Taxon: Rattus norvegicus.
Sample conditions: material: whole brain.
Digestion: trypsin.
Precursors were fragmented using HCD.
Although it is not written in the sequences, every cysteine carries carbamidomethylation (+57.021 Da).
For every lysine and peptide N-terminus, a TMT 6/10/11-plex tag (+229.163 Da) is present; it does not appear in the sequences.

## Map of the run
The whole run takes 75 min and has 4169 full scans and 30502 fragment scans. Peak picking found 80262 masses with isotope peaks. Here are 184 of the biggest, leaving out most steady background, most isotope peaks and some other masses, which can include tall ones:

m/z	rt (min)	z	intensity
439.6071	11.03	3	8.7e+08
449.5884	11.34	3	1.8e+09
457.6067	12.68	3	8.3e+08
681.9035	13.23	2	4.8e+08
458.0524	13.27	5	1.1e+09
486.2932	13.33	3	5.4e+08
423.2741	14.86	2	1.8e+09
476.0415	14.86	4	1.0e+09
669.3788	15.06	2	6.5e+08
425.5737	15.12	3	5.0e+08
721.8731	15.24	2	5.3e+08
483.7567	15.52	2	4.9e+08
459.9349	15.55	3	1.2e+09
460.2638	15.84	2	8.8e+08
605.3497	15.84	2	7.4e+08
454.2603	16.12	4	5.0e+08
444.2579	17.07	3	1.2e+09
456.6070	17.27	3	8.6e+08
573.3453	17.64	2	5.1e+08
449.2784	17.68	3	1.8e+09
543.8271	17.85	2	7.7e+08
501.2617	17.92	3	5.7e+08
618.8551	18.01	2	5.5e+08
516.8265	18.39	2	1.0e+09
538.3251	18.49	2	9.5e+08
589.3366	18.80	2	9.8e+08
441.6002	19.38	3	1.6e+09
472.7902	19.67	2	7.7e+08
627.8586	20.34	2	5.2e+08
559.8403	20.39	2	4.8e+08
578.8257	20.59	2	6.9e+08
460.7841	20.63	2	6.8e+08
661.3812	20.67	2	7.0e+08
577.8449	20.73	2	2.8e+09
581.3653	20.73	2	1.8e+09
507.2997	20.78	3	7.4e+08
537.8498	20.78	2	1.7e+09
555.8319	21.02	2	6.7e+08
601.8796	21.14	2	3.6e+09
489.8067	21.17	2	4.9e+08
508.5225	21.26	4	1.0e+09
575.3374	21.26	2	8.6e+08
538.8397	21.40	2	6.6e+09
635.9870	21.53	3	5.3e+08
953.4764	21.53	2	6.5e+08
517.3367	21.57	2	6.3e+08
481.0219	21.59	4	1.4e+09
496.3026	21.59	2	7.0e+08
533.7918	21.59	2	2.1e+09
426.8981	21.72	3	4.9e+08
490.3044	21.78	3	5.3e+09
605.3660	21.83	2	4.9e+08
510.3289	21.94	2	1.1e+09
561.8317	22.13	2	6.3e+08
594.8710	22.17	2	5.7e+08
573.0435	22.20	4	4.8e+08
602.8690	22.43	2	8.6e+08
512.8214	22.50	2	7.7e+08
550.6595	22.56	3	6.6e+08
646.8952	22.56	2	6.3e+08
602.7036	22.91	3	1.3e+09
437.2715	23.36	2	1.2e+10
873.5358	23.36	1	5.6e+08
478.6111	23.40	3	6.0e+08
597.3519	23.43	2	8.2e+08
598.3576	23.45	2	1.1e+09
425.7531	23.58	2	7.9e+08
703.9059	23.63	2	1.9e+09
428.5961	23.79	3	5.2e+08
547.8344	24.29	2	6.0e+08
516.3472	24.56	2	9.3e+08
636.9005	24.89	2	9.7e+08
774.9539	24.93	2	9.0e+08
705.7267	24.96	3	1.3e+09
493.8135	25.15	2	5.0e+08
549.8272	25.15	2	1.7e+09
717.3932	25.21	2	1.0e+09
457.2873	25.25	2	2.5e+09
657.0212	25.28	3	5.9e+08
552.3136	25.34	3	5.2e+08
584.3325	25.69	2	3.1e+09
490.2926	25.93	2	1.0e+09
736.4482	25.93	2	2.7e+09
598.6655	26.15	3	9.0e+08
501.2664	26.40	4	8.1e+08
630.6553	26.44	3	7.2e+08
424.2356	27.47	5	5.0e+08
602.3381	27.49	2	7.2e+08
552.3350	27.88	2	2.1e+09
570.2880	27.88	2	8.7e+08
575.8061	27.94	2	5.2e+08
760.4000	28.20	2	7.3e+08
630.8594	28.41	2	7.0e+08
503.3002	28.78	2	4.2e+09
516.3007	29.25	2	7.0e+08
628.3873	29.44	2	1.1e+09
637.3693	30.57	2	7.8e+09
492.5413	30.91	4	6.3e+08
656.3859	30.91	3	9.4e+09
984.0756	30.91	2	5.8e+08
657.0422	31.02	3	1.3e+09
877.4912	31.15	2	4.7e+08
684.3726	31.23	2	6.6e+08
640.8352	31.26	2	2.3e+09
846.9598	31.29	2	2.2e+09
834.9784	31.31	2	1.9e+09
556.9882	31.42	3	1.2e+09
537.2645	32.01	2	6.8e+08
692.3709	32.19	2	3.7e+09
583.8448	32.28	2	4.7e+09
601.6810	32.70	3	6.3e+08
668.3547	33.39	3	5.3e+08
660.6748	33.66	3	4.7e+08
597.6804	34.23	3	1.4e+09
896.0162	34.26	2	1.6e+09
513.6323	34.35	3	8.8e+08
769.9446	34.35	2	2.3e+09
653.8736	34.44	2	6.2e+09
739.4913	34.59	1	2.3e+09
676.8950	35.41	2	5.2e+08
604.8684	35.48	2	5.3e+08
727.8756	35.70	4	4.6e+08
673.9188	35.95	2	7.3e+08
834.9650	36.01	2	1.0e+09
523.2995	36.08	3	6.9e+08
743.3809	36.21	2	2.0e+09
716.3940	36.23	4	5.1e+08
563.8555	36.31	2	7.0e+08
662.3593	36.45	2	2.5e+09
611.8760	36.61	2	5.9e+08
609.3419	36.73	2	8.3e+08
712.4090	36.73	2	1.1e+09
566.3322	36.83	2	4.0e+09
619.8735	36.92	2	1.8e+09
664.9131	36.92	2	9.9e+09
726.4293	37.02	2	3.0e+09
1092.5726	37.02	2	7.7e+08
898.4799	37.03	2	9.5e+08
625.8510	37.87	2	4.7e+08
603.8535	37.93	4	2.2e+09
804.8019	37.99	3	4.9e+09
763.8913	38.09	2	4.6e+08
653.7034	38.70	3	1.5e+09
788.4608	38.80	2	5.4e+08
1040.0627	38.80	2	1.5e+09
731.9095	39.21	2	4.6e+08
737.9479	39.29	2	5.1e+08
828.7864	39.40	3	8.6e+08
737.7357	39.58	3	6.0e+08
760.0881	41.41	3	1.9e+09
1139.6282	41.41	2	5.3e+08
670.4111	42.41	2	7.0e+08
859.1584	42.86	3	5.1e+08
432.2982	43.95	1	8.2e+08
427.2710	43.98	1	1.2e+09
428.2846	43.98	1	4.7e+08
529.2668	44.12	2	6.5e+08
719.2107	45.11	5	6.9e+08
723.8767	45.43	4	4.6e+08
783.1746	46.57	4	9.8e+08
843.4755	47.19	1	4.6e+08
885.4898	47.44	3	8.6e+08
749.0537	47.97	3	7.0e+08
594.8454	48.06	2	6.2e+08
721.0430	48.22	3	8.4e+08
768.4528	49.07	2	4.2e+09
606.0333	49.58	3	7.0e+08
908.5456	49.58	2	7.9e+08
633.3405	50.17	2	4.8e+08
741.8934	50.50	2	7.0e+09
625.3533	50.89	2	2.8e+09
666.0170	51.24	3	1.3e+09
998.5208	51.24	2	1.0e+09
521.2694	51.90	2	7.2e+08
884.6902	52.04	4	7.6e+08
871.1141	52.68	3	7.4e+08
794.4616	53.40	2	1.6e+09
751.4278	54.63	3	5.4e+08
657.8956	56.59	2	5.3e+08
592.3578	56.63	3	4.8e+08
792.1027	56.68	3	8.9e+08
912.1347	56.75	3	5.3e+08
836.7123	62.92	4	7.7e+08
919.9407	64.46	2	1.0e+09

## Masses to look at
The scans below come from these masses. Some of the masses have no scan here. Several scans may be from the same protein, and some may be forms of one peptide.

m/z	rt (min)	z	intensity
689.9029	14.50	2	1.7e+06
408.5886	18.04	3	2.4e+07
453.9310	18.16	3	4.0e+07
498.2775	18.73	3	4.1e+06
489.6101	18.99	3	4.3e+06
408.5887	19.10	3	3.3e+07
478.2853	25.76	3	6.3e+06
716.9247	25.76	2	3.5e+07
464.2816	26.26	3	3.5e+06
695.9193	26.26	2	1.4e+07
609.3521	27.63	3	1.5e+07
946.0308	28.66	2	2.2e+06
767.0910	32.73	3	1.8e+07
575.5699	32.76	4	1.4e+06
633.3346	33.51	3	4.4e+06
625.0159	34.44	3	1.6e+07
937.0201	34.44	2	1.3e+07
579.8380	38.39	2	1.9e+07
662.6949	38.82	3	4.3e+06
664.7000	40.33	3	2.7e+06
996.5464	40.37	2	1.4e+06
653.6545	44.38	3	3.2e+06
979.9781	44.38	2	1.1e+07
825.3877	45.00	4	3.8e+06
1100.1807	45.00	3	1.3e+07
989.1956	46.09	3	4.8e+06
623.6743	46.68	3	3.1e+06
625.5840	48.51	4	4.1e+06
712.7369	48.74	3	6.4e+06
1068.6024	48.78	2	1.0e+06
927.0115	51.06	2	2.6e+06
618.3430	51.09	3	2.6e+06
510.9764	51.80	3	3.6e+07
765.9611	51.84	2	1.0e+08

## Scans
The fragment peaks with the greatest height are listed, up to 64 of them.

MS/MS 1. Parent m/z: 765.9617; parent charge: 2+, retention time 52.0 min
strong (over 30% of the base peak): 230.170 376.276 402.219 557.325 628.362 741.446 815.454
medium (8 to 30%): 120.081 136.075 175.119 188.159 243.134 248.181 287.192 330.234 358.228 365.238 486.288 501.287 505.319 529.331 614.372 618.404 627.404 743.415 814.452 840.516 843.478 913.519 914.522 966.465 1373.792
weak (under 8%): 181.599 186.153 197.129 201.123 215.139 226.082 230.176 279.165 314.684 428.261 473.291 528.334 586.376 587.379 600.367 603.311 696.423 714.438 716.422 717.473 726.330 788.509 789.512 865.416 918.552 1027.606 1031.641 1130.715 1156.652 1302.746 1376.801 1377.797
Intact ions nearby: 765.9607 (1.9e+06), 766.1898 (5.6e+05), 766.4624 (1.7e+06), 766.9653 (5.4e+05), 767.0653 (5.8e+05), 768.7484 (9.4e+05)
Peaks accounted for: intact tag (230.170); b2 (402.219); y1 (376.276); b6 (814.452); b5 (743.415); b3 (501.287); y2 (505.319); y3 (618.404); b7 (913.519); b4 (614.372); b1 (287.192); y5 (788.509); a3 (473.291); y4 (717.473); a4 (586.376)
Rank 1: GDVLEAVLEK, very high
Source protein: Reticulon-3 (Rtn3, Q6RJR6)

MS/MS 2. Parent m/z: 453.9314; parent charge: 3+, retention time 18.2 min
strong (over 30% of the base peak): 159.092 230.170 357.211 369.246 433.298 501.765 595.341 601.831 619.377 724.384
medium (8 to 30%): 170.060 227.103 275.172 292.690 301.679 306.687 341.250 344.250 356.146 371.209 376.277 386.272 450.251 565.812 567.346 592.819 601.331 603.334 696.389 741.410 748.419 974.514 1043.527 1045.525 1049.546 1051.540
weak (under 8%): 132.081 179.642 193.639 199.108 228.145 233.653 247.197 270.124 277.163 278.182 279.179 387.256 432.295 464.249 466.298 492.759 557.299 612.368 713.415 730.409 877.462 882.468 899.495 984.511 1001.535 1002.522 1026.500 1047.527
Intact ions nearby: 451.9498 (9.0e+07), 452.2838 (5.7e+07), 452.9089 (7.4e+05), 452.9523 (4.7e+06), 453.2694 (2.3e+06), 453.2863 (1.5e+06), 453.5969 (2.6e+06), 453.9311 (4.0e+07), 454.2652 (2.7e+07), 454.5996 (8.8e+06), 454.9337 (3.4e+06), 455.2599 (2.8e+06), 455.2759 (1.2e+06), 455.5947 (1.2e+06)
Peaks accounted for: y2 (433.298); W immonium (159.092); b3-NH3 (595.341); intact tag (230.170); y3 (619.377); b4-NH3 (724.384); b3 2+ (306.687); b4 2+ (371.209); y1 (376.277); y3-NH3 2+ (301.679); y4 (748.419); y6 (974.514); PEE internal (356.146); PE internal (227.103); b4 (741.410); b1 (386.272); b1 2+ (193.639); a4 (713.415); b6 2+ (492.759); b3 (612.368); PE-CO internal (199.108); b2-NH3 (466.298); b2-NH3 2+ (233.653); b6 (984.511); y4-H2O (730.409); b5 2+ (464.249); y5 (877.462)
Rank 1: RPEEWGK, very high
Source protein: Vacuolar protein-sorting-associated protein 25 (Vps25, P0C0A1)

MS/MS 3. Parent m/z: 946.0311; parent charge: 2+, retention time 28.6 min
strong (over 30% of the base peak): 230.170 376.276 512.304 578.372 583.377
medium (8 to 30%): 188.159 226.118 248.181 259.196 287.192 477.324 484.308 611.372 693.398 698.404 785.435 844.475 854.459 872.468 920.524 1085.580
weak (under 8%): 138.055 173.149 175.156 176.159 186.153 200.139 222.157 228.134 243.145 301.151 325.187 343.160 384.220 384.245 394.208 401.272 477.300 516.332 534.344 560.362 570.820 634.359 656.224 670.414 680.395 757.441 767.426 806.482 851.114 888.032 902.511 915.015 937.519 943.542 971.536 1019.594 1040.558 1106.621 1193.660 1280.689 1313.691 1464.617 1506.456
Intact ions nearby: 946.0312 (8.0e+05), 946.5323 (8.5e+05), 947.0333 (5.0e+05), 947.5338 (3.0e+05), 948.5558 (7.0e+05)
Peaks accounted for: intact tag (230.170); b3 (512.304); y3 (578.372); a4 (583.377); y1 (376.276); a3 (484.308); b1 (287.192); b4 (611.372); b7 (872.468); b5 (698.404); PQ internal (226.118); y4 (693.398); b9 (1085.580); y2 (477.324); y6 (920.524); a7 (844.475); b6 (785.435); a1 (259.196); b7-H2O (854.459); y5 (806.482); b11 (1313.691); a8 (943.542); b8 (971.536); y10 (1280.689); a6 (757.441); PQV internal (325.187); y7 (1019.594); y9 (1193.660); NLD internal (343.160); y8 (1106.621); b2 (384.245); a5 (670.414); SVN internal (301.151); prec-NH3 2+ (937.519); b5-H2O (680.395); QV internal (228.134); y3-H2O (560.362); QV-CO internal (200.139); b6-H2O (767.426); y6-H2O (902.511)
Rank 1: GPQVSSSVNLDTTK, very high
Source protein: AHNAK nucleoprotein (Ahnak, A0ABK0LFP9)

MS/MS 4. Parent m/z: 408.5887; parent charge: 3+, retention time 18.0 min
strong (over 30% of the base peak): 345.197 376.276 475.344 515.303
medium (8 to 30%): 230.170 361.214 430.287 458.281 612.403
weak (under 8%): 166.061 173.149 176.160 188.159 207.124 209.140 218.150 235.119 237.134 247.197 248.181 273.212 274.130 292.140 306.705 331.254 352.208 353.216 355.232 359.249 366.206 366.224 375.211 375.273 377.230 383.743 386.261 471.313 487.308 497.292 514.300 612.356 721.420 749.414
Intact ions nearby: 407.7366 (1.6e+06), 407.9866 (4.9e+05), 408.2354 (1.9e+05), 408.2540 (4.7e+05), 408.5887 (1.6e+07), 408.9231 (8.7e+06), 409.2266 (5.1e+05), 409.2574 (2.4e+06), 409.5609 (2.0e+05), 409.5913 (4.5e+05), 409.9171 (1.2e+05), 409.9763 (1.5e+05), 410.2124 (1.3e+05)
Peaks accounted for: b3 (515.303); y1 (376.276); y2 (475.344); b1 (345.197); b2 (458.281); intact tag (230.170); a2 (430.287); y3 (612.403); b4 (612.356); y3 2+ (306.705); a3 (487.308); PH internal (235.119); PH-CO internal (207.124); HV-CO internal (209.140); a5 (721.420); b5 2+ (375.211); HV internal (237.134); b5 (749.414); y4 2+ (355.232); b5-H2O 2+ (366.206); GPH internal (292.140); y1-NH3 (359.249); y5 2+ (383.743); b3-H2O (497.292)
Rank 1: DLGPHVK, very high
Source protein: RIMS-binding protein 2 (Rimbp2, Q9JIR1)

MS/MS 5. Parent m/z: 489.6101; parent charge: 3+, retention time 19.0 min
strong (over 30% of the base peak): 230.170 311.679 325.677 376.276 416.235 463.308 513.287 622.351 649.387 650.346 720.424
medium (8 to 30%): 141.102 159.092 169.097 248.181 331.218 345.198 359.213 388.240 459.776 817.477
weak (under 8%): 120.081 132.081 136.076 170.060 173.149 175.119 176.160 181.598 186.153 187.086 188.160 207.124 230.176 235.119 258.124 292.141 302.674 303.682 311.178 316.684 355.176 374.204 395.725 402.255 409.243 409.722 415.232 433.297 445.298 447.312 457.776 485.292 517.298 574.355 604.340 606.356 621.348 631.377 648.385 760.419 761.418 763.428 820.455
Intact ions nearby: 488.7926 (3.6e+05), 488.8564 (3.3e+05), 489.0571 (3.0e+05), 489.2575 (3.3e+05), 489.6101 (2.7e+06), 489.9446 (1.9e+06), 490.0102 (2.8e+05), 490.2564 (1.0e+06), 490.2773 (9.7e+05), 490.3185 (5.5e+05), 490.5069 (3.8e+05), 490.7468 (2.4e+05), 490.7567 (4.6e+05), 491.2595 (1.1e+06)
Peaks accounted for: b2 (416.235); a4 (622.351); y3 (649.387); y2 (463.308); intact tag (230.170); b4 (650.346); y1 (376.276); b4 2+ (325.677); y4 (720.424); b3 (513.287); W immonium (159.092); b1 (359.213); PA-CO internal (141.102); y5 (817.477); PA internal (169.097); a1 (331.218); a2 (388.240); b6 2+ (409.722); y3-NH3 2+ (316.684); b5 2+ (374.204); PH-CO internal (207.124); a3 (485.292); y2-H2O (445.298); y3-H2O (631.377); PH internal (235.119); PAW internal (355.176); GPH internal (292.141); y5 2+ (409.243); y7-H2O 2+ (517.298); AW internal (258.124)
Rank 1: EGPHPAWSK, very high
Source protein: Tensin 1 (Tns1, A0A8I6A656)

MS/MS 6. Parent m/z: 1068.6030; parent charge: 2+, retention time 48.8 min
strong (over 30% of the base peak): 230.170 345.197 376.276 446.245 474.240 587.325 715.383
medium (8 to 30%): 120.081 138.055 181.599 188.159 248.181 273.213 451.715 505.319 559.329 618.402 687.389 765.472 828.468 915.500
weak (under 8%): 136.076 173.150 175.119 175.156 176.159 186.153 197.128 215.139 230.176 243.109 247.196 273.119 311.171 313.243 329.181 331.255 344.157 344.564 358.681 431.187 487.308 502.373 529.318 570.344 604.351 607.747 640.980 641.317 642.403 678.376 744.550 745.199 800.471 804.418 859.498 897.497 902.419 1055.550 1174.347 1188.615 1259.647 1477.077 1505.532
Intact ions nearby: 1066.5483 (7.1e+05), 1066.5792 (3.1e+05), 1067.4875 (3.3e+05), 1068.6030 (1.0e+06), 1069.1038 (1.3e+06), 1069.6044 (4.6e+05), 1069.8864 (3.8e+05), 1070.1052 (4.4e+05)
Peaks accounted for: intact tag (230.170); b2 (474.240); b4 (715.383); b1 (345.197); b3 (587.325); a2 (446.245); y1 (376.276); y3 (618.402); y2 (505.319); a4 (687.389); a3 (559.329); b5 (828.468); b6 (915.500); y4 (765.472); F immonium (120.081); a5 (800.471); TGNA internal (344.157); QIS-H2O internal (311.171); b6-H2O (897.497); y2-H2O (487.308); GNA internal (243.109); b8-H2O (1055.550); TGN internal (273.119); QIS internal (329.181)
Rank 1: DEIQISTGNALFIEK, very high
Source protein: Serine protease inhibitor A3N (Serpina3n, P09006)

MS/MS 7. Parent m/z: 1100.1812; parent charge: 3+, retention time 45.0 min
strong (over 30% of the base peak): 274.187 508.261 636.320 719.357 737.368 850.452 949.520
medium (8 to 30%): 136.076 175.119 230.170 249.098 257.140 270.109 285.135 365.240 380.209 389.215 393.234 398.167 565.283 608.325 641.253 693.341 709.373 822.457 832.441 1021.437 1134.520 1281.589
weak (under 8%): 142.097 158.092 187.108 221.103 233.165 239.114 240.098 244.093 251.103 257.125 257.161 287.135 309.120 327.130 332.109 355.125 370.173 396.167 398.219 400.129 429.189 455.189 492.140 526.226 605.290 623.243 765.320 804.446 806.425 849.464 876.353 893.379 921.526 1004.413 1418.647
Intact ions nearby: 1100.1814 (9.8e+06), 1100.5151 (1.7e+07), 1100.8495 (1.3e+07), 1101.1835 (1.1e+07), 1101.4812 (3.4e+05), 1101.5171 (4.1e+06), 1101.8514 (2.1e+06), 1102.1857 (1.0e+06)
Peaks accounted for: y2 (274.187); b5 (737.368); b6 (850.452); b4 (636.320); b7 (949.520); b2 (508.261); b5-H2O (719.357); y1 (175.119); intact tag (230.170); PGD internal (270.109); b6-H2O (832.441); a5 (709.373); a6 (822.457); b3 (565.283); a4 (608.325); y3 (389.215); y9 (1134.520); HF internal (285.135); y10 (1281.589); b1 (393.234); Y immonium (136.076); HF-CO internal (257.140); PGDQ internal (398.167); y8 (1021.437); a1 (365.240); y2-NH3 (257.161); a7 (921.526); PGDQGA internal (526.226); y1-NH3 (158.092); DQ internal (244.093); y7 (893.379); y11 (1418.647); y6 (765.320); y8-NH3 (1004.413); CTDD internal (492.140); QQ internal (257.125); YQH internal (429.189); TDD internal (332.109); HFI internal (398.219); y7-NH3 (876.353); PGDQG internal (455.189); y5 (605.290)
Rank 1: YDGATIVPGDQGADYQHFIQQCTDDVR, very high
Source protein: Coactosin-like protein (Cotl1, B0BNA5)

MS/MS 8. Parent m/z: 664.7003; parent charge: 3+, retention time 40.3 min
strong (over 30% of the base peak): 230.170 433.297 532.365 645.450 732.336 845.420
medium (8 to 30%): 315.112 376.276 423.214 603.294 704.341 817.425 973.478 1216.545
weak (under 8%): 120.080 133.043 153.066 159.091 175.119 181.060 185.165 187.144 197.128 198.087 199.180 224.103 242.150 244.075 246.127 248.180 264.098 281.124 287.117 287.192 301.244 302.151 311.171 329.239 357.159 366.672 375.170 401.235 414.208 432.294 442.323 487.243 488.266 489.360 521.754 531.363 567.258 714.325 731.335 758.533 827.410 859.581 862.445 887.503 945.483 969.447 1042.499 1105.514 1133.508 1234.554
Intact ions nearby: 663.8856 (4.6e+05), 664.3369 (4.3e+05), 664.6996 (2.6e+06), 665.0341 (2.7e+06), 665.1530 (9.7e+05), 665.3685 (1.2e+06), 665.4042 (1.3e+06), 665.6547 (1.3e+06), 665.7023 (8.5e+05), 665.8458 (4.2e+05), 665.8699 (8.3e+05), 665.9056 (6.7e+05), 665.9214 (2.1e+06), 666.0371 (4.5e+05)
Peaks accounted for: b5 (732.336); y2 (433.297); y3 (532.365); b6 (845.420); intact tag (230.170); y4 (645.450); b4 (603.294); y1 (376.276); b7 (973.478); a5 (704.341); b9-H2O (1216.545); a6 (817.425); LQ internal (242.150); y5 (758.533); C(cam) immonium (133.043); a7 (945.483); b3 (488.266); b2 (401.235); y6 (859.581); b8 (1133.508); b6-H2O (827.410); b9 (1234.554); CTL internal (375.170); CTL-H2O internal (357.159); a8 (1105.514); b5-H2O (714.325); b1 (287.192)
Rank 1: GNSDELQCTLLVGK, very high
Source protein: RIMS-binding protein 2 (Rimbp2, Q9JIR1)

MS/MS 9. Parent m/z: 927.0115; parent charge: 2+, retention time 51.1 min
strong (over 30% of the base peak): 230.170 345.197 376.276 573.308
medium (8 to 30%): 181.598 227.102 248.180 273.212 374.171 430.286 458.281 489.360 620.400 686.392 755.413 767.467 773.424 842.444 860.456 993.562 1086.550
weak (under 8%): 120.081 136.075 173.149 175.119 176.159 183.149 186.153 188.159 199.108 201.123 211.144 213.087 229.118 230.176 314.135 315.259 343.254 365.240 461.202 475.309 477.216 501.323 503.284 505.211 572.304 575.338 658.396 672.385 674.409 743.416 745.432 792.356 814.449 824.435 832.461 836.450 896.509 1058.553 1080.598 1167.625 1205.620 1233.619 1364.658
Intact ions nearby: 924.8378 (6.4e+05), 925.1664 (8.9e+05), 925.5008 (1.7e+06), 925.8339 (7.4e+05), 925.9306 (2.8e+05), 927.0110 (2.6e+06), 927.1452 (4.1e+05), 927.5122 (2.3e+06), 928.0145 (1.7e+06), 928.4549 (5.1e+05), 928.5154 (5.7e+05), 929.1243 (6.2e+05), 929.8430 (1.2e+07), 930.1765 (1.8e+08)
Peaks accounted for: b3 (573.308); intact tag (230.170); b1 (345.197); y1 (376.276); b5 (773.424); b4 (686.392); PEF internal (374.171); y6 (993.562); b6 (860.456); y2 (489.360); PE internal (227.102); y3 (620.400); a2 (430.286); b2 (458.281); b6-H2O (842.444); y4 (767.467); b8 (1086.550); b5-H2O (755.413); F immonium (120.081); PEFM internal (505.211); a4 (658.396); a6 (832.461); y8 (1167.625); b9 (1233.619); IS internal (201.123); PE-CO internal (199.108); a8 (1058.553); a9 (1205.620); y7 (1080.598); SPE internal (314.135); a5 (745.432); ID internal (229.118); SPEF internal (461.202); y5 (896.509); b10 (1364.658)
Rank 1: DIDISSPEFMIK, very high
Source protein: AHNAK nucleoprotein (Ahnak, A0ABK0LFP9)

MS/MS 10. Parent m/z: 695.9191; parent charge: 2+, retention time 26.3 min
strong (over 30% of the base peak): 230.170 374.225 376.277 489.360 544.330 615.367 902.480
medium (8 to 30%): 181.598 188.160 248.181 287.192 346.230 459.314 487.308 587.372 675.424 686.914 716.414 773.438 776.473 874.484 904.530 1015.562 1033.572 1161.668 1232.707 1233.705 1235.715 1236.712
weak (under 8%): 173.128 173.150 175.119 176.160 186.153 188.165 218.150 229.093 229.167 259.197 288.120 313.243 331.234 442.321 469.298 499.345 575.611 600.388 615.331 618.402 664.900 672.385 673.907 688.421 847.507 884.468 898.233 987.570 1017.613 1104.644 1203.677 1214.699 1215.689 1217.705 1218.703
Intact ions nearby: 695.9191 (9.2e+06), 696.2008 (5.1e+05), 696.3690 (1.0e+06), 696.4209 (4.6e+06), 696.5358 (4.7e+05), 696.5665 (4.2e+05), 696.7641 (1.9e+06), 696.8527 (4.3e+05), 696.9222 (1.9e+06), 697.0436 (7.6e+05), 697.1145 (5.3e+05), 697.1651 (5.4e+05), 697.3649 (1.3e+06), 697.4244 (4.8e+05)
Peaks accounted for: intact tag (230.170); y1 (376.277); b4 (544.330); b8 (902.480); b2 (374.225); b5 (615.367); y2 (489.360); b3 (487.308); a8 (874.484); a5 (587.372); a3 (459.314); y5 (776.473); y7 (904.530); y4 (675.424); a2 (346.230); b6 (716.414); b1 (287.192); prec-H2O 2+ (686.914); b7 (773.438); b9 (1015.562); y6 (847.507); a9 (987.570); a6 (688.421); a1 (259.197); y8 (1017.613); y9 (1104.644); b8-H2O (884.468); y3 (618.402); y3-H2O (600.388); TGE internal (288.120); b3-H2O (469.298)
Rank 1: GSLGATGELK, very high
Source protein: AHNAK nucleoprotein (Ahnak, A0ABK0LFP9)

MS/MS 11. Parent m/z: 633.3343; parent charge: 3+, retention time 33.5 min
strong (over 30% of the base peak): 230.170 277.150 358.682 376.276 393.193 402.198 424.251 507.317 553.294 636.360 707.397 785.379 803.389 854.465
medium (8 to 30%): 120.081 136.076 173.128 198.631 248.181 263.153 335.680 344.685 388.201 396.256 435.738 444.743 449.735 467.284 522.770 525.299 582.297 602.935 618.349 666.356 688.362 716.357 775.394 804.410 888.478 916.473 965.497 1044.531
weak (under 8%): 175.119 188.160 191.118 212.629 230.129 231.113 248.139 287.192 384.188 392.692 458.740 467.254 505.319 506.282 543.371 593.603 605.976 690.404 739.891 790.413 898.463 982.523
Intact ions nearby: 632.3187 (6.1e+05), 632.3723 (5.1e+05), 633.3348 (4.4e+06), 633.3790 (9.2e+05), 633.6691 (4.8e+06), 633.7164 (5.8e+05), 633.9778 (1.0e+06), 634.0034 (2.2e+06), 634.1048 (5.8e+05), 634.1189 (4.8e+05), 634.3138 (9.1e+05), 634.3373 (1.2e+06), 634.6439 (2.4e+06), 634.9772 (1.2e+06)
Peaks accounted for: b5-H2O 2+ (393.193); y1 (376.276); intact tag (230.170); b3 (553.294); b5 2+ (402.198); y2 (507.317); b2 (424.251); y4 (707.397); b5 (803.389); b3 2+ (277.150); y3 (636.360); b5-H2O (785.379); b4 2+ (358.682); y5 (854.465); b4 (716.357); Y immonium (136.076); F immonium (120.081); b6 (916.473); a5 (775.394); b7 2+ (522.770); a6 (888.478); a2 (396.256); a3 (525.299); b6-H2O 2+ (449.735); a4 (688.362); y3-H2O (618.349); y6-NH3 (965.497); b7 (1044.531); y6 (982.523); b2 2+ (212.629); b1 (287.192); b6-H2O (898.463); b6 2+ (458.740)
Rank 1: GHEYSIQFAEMK, very high
Source protein: Tenascin (Tnc, B2LYI9)

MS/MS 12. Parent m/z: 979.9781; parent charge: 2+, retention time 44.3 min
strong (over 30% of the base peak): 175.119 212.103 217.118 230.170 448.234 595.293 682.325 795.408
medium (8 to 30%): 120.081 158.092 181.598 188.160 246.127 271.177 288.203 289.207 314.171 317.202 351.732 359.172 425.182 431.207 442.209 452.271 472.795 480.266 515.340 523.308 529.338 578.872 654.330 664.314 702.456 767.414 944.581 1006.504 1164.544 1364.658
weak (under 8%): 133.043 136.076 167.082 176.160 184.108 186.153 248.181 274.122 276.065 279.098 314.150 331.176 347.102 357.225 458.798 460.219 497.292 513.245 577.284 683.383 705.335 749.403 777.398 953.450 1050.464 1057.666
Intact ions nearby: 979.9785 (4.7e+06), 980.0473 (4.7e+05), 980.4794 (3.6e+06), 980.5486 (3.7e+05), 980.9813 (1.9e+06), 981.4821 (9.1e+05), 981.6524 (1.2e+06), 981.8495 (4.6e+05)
Peaks accounted for: b3 (595.293); intact tag (230.170); y3 (448.234); b4 (682.325); PN internal (212.103); y1 (175.119); b5 (795.408); b1 (317.202); y10 (1164.544); CL-CO internal (246.127); a5 (767.414); PNF internal (359.172); a4 (654.330); a1 (289.207); y1-NH3 (158.092); a2 (452.271); b4-H2O (664.314); y12 (1364.658); F immonium (120.081); b2 (480.266); y2-NH3 (271.177); y2 (288.203); y3-NH3 (431.207); b7 (1006.504); Y immonium (136.076); y6 (705.335); ADC internal (347.102); DC internal (276.065); b5-H2O (777.398); PNFT internal (460.219); PN-CO internal (184.108); C(cam) immonium (133.043); CL internal (274.122); y8 (953.450); b3-H2O (577.284); y9-NH3 (1050.464); YD internal (279.098)
Rank 1: SYDSLPNFTAADCLR, very high
Source protein: Fam91a1 protein (Fam91a1, B2RYP3)

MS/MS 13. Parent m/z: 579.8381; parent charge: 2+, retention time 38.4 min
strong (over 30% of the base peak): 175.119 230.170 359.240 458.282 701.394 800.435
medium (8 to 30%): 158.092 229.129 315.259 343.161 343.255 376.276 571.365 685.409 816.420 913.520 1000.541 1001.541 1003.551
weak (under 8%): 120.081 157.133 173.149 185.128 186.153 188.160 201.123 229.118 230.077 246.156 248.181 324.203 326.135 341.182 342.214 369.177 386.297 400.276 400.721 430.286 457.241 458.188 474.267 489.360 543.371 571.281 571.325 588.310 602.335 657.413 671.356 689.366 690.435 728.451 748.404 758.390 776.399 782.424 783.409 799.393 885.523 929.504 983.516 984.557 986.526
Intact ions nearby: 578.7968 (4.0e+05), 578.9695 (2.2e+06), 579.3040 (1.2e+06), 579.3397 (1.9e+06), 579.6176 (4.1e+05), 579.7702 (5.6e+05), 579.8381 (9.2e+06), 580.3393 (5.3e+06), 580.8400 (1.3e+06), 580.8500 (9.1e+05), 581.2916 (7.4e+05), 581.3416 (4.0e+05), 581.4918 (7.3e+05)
Peaks accounted for: b5 (800.435); y3 (359.240); y1 (175.119); b2 (458.282); intact tag (230.170); y6 (701.394); b3 (571.365); b4 (685.409); y7 (816.420); b1 (343.255); y1-NH3 (158.092); b6 (913.520); y2-NH3 (229.129); DLN internal (343.161); a1 (315.259); y2 (246.156); DL-CO internal (201.123); DLND internal (458.188); y3-NH3 (342.214); b5-NH3 (783.409); y5-NH3 (571.281); y5 (588.310); y4 (474.267); DL internal (229.118); prec-NH3 2+ (571.325); ND internal (230.077); LA-CO internal (157.133); a6 (885.523); b7 (984.557); a2 (430.286); y4-NH3 (457.241); LA internal (185.128); a4 (657.413); b5-H2O (782.424); a3 (543.371); y7-NH3 (799.393)
Rank 1: LDLNDLAR, very high
Source protein: Secretagogin (Scgn, Q6R556)

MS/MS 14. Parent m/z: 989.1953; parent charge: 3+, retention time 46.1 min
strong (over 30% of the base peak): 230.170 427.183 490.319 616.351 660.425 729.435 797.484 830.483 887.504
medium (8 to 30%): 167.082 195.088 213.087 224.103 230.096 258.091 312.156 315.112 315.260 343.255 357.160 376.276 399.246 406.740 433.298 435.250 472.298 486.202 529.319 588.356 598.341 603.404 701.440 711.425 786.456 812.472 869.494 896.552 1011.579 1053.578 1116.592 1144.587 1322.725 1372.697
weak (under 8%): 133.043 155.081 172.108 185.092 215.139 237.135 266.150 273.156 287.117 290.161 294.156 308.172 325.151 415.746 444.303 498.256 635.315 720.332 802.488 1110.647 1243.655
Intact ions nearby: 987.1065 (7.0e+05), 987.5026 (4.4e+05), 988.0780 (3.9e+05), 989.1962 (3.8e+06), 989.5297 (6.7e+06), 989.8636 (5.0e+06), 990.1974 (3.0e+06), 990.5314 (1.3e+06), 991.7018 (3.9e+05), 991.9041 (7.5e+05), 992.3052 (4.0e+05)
Peaks accounted for: y5 (660.425); b4 (616.351); b7 (887.504); intact tag (230.170); b6 (830.483); b5 (729.435); y3 (490.319); y6 (797.484); PDVD internal (427.183); PD internal (213.087); y4 (603.404); b2 (472.298); a5 (701.440); a4 (588.356); b1 (343.255); PC internal (258.091); b3 (529.319); b9 (1144.587); b7-H2O (869.494); a1 (315.260); GPC internal (315.112); PC-CO internal (230.096); y6 2+ (399.246); y7 (896.552); y2 (433.298); HG internal (195.088); b6-H2O (812.472); b5-H2O (711.425); b4-H2O (598.341); y1 (376.276); a9 (1116.592); b11 (1372.697); PDV internal (312.156); PCVE internal (486.202); y11 (1322.725); y8 (1011.579); PCV internal (357.160); VH internal (237.135); a6 (802.488); PD-CO internal (185.092); C(cam) immonium (133.043); a2 (444.303); b10 (1243.655); y9 (1110.647); VHG internal (294.156); IT internal (215.139); GP internal (155.081); HGL internal (308.172)
Rank 1: IEGSITGPCVEIGTPDVDVHGLGGK, very high
Source protein: AHNAK nucleoprotein (Ahnak, A0ABK0LFP9)

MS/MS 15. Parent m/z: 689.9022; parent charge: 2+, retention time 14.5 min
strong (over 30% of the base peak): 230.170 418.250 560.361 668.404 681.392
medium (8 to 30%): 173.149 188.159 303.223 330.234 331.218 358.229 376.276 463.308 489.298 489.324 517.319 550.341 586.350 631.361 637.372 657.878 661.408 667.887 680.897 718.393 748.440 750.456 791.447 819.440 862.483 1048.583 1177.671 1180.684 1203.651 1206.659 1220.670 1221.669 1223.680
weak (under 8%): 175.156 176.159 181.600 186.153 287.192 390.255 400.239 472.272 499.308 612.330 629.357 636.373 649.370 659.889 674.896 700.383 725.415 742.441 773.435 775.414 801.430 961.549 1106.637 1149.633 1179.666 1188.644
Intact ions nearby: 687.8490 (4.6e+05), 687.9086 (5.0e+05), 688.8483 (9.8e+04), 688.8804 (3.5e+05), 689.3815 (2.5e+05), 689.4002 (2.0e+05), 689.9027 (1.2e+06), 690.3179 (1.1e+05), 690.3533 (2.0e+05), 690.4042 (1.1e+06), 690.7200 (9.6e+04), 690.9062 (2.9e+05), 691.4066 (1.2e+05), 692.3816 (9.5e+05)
Peaks accounted for: intact tag (230.170); y3 (560.361); prec-NH3 2+ (681.392); b2 (418.250); y1 (376.276); b6 (819.440); b5 (718.393); b4 (631.361); b1 (331.218); b3 (517.319); y6 (862.483); a6 (791.447); y2 (463.308); a1 (303.223); y5 (748.440); a3 (489.324); y4 (661.408); prec-H2O 2+ (680.897); y8 (1048.583); a2 (390.255); b6-H2O (801.430); y7 (961.549); y7-H2O 2+ (472.272); b2-H2O (400.239); b3-H2O (499.308); b5-H2O (700.383)
Rank 1: TSVNSTPSK, very high
Source protein: Centrosomal protein 43 (Cep43, Q4V7C1)

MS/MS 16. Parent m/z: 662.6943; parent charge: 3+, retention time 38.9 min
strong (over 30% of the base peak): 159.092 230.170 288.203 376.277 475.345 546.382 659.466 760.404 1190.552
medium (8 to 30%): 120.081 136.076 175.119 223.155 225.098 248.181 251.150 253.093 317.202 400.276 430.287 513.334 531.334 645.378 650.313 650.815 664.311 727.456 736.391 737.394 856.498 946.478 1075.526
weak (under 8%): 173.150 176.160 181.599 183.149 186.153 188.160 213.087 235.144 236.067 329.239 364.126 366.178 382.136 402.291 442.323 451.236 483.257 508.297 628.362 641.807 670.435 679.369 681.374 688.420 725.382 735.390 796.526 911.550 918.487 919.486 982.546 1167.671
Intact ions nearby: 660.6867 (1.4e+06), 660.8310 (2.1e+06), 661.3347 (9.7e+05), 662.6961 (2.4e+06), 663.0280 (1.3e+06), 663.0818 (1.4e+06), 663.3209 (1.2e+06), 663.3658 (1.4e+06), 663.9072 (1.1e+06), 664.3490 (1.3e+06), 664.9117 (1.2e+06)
Peaks accounted for: b5 (760.404); y3 (546.382); y1 (376.277); intact tag (230.170); b8 (1190.552); y4 (659.466); y2 (475.345); W immonium (159.092); DH internal (253.093); b2 (430.287); DH-CO internal (225.098); b1 (317.202); b3 (531.334); b4 (645.378); b6 (946.478); b7 (1075.526); HL-CO internal (223.155); b9 2+ (664.311); HL internal (251.150); a2 (402.291); y5 (796.526); EDH internal (382.136); DHL internal (366.178); y6 (911.550); EDH-H2O internal (364.126); a6 (918.487)
Rank 1: SLTNDWEDHLAVK, very high
Source protein: Heat shock protein HSP 90-beta (Hsp90ab1, P34058)
Probably co-isolated: VLLDGEPIGAYDHK (3+), giving b2 (442.323); y2 (513.334); y3 (628.362); b4 (670.435); b5 (727.456); b6 (856.498); y6 (919.486)

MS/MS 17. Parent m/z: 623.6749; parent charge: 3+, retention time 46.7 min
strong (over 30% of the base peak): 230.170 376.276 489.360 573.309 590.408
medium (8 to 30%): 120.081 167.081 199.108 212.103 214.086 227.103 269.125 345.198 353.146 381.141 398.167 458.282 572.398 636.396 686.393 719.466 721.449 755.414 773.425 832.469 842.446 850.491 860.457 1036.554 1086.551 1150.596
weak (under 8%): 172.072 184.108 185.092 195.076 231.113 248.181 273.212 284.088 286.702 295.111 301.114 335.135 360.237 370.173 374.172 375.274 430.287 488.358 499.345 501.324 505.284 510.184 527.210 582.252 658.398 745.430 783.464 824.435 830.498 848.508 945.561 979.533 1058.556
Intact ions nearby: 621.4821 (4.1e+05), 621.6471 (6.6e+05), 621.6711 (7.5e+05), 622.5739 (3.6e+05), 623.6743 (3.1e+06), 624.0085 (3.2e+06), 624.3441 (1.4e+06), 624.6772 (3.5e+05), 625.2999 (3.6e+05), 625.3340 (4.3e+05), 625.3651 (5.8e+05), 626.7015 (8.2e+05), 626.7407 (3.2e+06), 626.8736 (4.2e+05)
Against scan 9, the neutral mass is about 15.99 Da heavier. The peaks in common include scan 9's b2, b3, b4, b5, b6, b8, y1 and y2. Moved by the same mass: scan 9's y3 to 636.396, y4 to 783.464.
Peaks accounted for: b3 (573.309); y1 (376.276); y2 (489.360); intact tag (230.170); y3-CH4SO (572.398); F immonium (120.081); b4 (686.393); PE internal (227.103); b5 (773.425); y4-CH4SO (719.466); b6-H2O (842.446); b5-H2O (755.414); b6 (860.457); PE-CO internal (199.108); b1 (345.198); b2 (458.282); y3 (636.396); b8 (1086.551); SP-H2O internal (167.081); y4 (783.464); y5-CH4SO (848.508); a2 (430.287); PEF internal (374.172); y6-CH4SO (945.561); a5 (745.430); a8 (1058.556); a4 (658.398); FM[+15.9949] internal (295.111); SP internal (185.092); y6 2+ (505.284)
Rank 1: DIDISSPEFM[+15.9949]IK, very high
Source protein: AHNAK nucleoprotein (Ahnak, A0ABK0LFP9)

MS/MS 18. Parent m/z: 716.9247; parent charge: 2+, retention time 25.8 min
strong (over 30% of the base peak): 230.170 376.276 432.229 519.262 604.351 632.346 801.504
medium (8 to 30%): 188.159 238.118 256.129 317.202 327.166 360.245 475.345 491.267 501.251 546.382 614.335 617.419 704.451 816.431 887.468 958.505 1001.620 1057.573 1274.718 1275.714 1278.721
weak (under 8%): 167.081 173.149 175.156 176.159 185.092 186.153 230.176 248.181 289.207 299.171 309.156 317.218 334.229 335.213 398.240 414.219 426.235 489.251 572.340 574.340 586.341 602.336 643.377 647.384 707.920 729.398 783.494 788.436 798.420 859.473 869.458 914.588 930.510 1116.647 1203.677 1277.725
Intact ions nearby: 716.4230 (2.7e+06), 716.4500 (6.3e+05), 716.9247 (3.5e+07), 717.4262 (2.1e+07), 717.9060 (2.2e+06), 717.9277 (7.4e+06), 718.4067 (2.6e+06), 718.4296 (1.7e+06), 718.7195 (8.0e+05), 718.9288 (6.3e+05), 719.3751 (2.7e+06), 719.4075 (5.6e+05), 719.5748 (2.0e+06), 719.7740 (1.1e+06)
Peaks accounted for: b3 (519.262); b2 (432.229); intact tag (230.170); y6 (801.504); a4 (604.351); b4 (632.346); y1 (376.276); y2 (475.345); a3 (491.267); y3 (546.382); PSAA internal (327.166); b8 (958.505); b7 (887.468); b6 (816.431); y4 (617.419); y5 (704.451); b3-H2O (501.251); b1 (317.202); y8 (1001.620); PSA internal (256.129); b4-H2O (614.335); b9 (1057.573); PSA-H2O internal (238.118); a1 (289.207); a7 (859.473); PSAAV internal (426.235); y7 (914.588); b5 (729.398); b7-H2O (869.458); b6-H2O (798.420); a6 (788.436); prec-H2O 2+ (707.920); y6-H2O (783.494); b2-H2O (414.219); PS-H2O internal (167.081); y9 (1116.647); PS internal (185.092); a8 (930.510)
Rank 1: SDSLPSAAVK, very high
Source protein: Reticulon-3 (Rtn3, Q6RJR6)

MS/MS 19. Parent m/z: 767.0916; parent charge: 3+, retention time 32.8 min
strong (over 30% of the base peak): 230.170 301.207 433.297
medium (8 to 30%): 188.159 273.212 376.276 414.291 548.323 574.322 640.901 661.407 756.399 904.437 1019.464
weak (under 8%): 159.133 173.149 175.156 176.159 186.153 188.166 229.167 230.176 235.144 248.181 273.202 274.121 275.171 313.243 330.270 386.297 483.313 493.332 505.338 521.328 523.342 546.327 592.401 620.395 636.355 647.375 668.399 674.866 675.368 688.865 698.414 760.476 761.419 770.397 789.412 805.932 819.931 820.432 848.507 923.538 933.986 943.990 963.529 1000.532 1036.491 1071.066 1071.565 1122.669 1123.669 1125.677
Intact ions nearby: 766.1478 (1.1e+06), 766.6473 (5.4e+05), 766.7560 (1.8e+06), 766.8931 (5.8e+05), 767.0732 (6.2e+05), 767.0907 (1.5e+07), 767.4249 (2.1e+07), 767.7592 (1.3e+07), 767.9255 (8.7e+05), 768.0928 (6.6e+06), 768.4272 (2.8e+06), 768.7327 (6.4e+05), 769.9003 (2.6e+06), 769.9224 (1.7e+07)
Peaks accounted for: intact tag (230.170); y2 (433.297); b1 (301.207); a1 (273.212); b7 (1019.464); b2 (414.291); y4 (661.407); y3 (548.323); y1 (376.276); y7 2+ (640.901); b6 (904.437); b3 (574.322); y5 (760.476); b9 2+ (770.397); a2 (386.297); a3 (546.327); b12 2+ (933.986); b4 (675.368); b8 2+ (688.865); y6 (923.538); y8 2+ (698.414); b5 (789.412); KY internal (521.328); a4 (647.375); KYV internal (620.395); DKY internal (636.355); b10 2+ isotope (820.432); prec-NH3 3+ (761.419); KY-CO internal (493.332); b10 2+ (819.931); LC internal (274.121)
Rank 1: ALCTNDDKYVIDGK, very high
Source protein: Rho GTPase-activating protein 35 (Arhgap35, P81128)

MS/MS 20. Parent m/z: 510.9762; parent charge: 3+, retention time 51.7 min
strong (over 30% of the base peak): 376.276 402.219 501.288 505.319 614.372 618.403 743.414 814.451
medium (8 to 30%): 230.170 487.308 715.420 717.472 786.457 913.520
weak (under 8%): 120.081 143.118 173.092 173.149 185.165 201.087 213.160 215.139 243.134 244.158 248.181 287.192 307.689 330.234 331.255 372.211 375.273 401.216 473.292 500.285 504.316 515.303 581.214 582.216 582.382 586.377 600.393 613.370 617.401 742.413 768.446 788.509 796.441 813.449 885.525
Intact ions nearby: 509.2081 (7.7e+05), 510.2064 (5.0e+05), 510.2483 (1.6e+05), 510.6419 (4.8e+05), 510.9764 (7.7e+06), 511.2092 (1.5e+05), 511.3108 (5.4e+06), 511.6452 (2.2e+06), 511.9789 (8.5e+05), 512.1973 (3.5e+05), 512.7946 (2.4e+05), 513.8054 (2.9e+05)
The same neutral mass as scan 1, in a different charge state and at about the same time. The peaks in common include scan 1's b5, b6, b7, y1, y2, y3, y4 and y5.
Peaks accounted for: b5 (743.414); y2 (505.319); b6 (814.451); y3 (618.403); b3 (501.288); b4 (614.372); y1 (376.276); b2 (402.219); intact tag (230.170); a5 (715.420); y2-H2O (487.308); b7 (913.520); a6 (786.457); y4 (717.472); a3 (473.292); a4 (586.377); LE internal (243.134); LE-CO internal (215.139); y5 (788.509); VL-CO internal (185.165); a7 (885.525); y3-H2O (600.393); y2-H2O 2+ (244.158); EA internal (201.087); EA-CO internal (173.092); b1 (287.192); b6-H2O (796.441); VL internal (213.160)
Rank 1: GDVLEAVLEK, very high
Source protein: Reticulon-3 (Rtn3, Q6RJR6)

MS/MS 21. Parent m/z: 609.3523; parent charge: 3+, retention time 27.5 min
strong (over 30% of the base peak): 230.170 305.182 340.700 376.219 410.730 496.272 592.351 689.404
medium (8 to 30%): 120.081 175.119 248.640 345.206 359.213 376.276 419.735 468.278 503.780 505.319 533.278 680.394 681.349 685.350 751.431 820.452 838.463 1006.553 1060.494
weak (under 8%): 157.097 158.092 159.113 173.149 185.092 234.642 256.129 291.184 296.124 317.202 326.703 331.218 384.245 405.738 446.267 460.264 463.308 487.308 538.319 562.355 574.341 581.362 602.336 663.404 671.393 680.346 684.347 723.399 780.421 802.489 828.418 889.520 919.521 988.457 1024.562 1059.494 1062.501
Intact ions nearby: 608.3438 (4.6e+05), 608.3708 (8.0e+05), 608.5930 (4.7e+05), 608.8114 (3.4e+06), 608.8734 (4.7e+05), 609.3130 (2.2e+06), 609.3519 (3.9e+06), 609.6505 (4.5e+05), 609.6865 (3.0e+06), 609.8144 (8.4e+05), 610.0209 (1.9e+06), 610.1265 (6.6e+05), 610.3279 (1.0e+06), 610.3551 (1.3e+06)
Peaks accounted for: b2 (496.272); y4 (689.404); b4 2+ (340.700); b6-H2O 2+ (410.730); y3 (592.351); intact tag (230.170); b5 2+ (376.219); b3 2+ (305.182); y1 (376.276); b4 (680.394); y2 (505.319); b6 2+ (419.735); b5 (751.431); b1 (359.213); b8-H2O (1006.553); b8-H2O 2+ (503.780); b6-H2O (820.452); y4 2+ (345.206); b2 2+ (248.640); a2 (468.278); b6 (838.463); a3 (581.362); PS-CO internal (157.097); y6 (889.520); y4-H2O (671.393); a1 (331.218); y3-H2O (574.341); y5 (802.489); y2-H2O (487.308); b7-H2O 2+ (460.264); PS internal (185.092); b7-H2O (919.521); b8 (1024.562); y8 2+ (538.319)
Rank 1: EHIAASVSIPSEK, very high
Source protein: Large proline-rich protein BAG6 (Bag6, Q6MG49)

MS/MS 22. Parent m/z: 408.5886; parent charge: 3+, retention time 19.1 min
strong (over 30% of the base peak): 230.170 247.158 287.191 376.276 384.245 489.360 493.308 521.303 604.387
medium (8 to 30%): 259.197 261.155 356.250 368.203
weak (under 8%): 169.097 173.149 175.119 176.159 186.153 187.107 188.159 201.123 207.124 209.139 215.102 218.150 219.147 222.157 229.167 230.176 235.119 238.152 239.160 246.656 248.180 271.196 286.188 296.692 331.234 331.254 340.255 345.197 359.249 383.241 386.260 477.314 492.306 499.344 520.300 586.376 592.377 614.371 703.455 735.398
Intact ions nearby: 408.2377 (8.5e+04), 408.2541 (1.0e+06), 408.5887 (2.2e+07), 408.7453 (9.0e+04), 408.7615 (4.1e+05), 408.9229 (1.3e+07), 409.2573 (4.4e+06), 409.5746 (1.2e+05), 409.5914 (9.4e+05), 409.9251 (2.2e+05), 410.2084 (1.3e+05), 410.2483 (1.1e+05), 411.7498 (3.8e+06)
Peaks accounted for: b1 (287.191); b2 (384.245); a3 (493.308); y2 (489.360); b3 (521.303); y1 (376.276); y3 (604.387); intact tag (230.170); b3 2+ (261.155); b5 2+ (368.203); a2 (356.250); a1 (259.197); y4 (703.455); PH-CO internal (207.124); b5 (735.398); PH internal (235.119); y3-H2O (586.376); VD internal (215.102); VD-CO internal (187.107); y1-NH3 (359.249)
Rank 1: GPHVDIK, low; or GPHVDLK, low
The sequence fits with Ile and with Leu.
Source protein: AHNAK nucleoprotein (Ahnak, A0ABK0LFP9)

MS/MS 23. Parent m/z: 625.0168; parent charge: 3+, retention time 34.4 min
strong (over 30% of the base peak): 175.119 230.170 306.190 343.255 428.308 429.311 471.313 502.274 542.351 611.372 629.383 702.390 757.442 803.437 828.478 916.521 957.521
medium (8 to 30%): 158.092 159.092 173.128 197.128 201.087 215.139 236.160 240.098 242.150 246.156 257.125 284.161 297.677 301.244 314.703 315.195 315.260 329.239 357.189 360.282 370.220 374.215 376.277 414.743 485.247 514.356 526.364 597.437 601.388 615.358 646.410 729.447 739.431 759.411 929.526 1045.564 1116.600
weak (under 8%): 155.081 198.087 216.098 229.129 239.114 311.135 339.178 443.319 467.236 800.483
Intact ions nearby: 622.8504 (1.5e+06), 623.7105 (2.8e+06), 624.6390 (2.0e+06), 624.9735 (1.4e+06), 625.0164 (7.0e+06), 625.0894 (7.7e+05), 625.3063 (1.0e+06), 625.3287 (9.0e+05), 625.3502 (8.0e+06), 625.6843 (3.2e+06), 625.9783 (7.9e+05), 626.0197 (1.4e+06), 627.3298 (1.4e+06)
Peaks accounted for: y7 (803.437); b2 (471.313); b3 (542.351); b5 (757.442); b7 (957.521); y6 (702.390); b4 (629.383); intact tag (230.170); b4-H2O (611.372); b6 (828.478); b1 (343.255); y4 (502.274); y8 (916.521); y1 (175.119); y5 (615.358); a5 (729.447); y3 (374.215); y9 (1045.564); a3 (514.356); b5-H2O (739.431); a7 (929.526); a1 (315.260); IT internal (215.139); y2 (246.156); y4-NH3 (485.247); y3-NH3 (357.189); y1-NH3 (158.092); y10 (1116.600); AE internal (201.087); IT-H2O internal (197.128); a4 (601.388); LQ internal (242.150); QQ internal (257.125); SQ-H2O internal (198.087); y2-NH3 (229.129); SQ internal (216.098); a2 (443.319); a6 (800.483)
Rank 1: LQASQAEITSLQQAR, very high
Source protein: Golgin A3 (Golga3, D3ZLD5)

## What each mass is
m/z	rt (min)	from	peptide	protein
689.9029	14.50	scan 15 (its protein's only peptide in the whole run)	TSVNSTPSK	Cep43 (rests on one peptide)
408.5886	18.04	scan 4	DLGPHVK	Rimbp2
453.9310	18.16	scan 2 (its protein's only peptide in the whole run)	RPEEWGK	Vps25 (rests on one peptide)
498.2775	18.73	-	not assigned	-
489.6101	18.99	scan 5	EGPHPAWSK	Tns1
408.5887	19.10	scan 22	GPHVDIK (I or L uncertain)	Ahnak
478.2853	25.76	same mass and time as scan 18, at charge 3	SDSLPSAAVK	Rtn3
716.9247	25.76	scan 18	SDSLPSAAVK	Rtn3
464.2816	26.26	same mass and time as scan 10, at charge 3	GSLGATGELK	Ahnak
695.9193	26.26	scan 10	GSLGATGELK	Ahnak
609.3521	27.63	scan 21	EHIAASVSIPSEK	Bag6
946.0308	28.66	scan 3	GPQVSSSVNLDTTK	Ahnak
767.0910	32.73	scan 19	ALCTNDDKYVIDGK	Arhgap35
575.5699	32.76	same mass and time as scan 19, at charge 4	ALCTNDDKYVIDGK	Arhgap35
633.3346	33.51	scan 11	GHEYSIQFAEMK	Tnc
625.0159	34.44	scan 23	LQASQAEITSLQQAR	Golga3
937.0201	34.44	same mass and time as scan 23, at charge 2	LQASQAEITSLQQAR	Golga3
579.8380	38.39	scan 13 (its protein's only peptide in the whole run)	LDLNDLAR	Scgn (rests on one peptide)
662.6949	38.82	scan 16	SLTNDWEDHLAVK	Hsp90ab1
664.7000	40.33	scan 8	GNSDELQCTLLVGK	Rimbp2
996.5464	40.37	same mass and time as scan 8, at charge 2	GNSDELQCTLLVGK	Rimbp2
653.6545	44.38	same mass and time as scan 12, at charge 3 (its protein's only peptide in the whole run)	SYDSLPNFTAADCLR	Fam91a1 (rests on one peptide)
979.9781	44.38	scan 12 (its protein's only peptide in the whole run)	SYDSLPNFTAADCLR	Fam91a1 (rests on one peptide)
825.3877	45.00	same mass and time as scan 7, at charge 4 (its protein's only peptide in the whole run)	YDGATIVPGDQGADYQHFIQQCTDDVR	Cotl1 (rests on one peptide)
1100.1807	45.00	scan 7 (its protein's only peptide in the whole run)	YDGATIVPGDQGADYQHFIQQCTDDVR	Cotl1 (rests on one peptide)
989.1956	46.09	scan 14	IEGSITGPCVEIGTPDVDVHGLGGK	Ahnak
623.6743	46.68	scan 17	DIDISSPEFM[+15.9949]IK	Ahnak
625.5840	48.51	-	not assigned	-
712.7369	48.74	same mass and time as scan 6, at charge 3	DEIQISTGNALFIEK	Serpina3n
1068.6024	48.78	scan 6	DEIQISTGNALFIEK	Serpina3n
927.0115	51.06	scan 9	DIDISSPEFMIK	Ahnak
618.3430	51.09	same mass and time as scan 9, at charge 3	DIDISSPEFMIK	Ahnak
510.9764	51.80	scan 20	GDVLEAVLEK	Rtn3
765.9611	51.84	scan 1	GDVLEAVLEK	Rtn3

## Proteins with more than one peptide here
- Scans 1, 18 and 20: 2 peptides of Reticulon-3 (Rtn3, Q6RJR6). These scans cover residues 462-471 and 598-607 of its 940 residues.
- Scans 3, 9, 10, 14, 17 and 22: 5 peptides of AHNAK nucleoprotein (Ahnak, A0ABK0LFP9). These scans cover residues 208-219, 446-470, 3137-3143, 5265-5274 and 5394-5407 of its 5678 residues.
- Scans 4 and 8: 2 peptides of RIMS-binding protein 2 (Rimbp2, Q9JIR1). These scans cover residues 372-385 and 607-613 of its 1049 residues.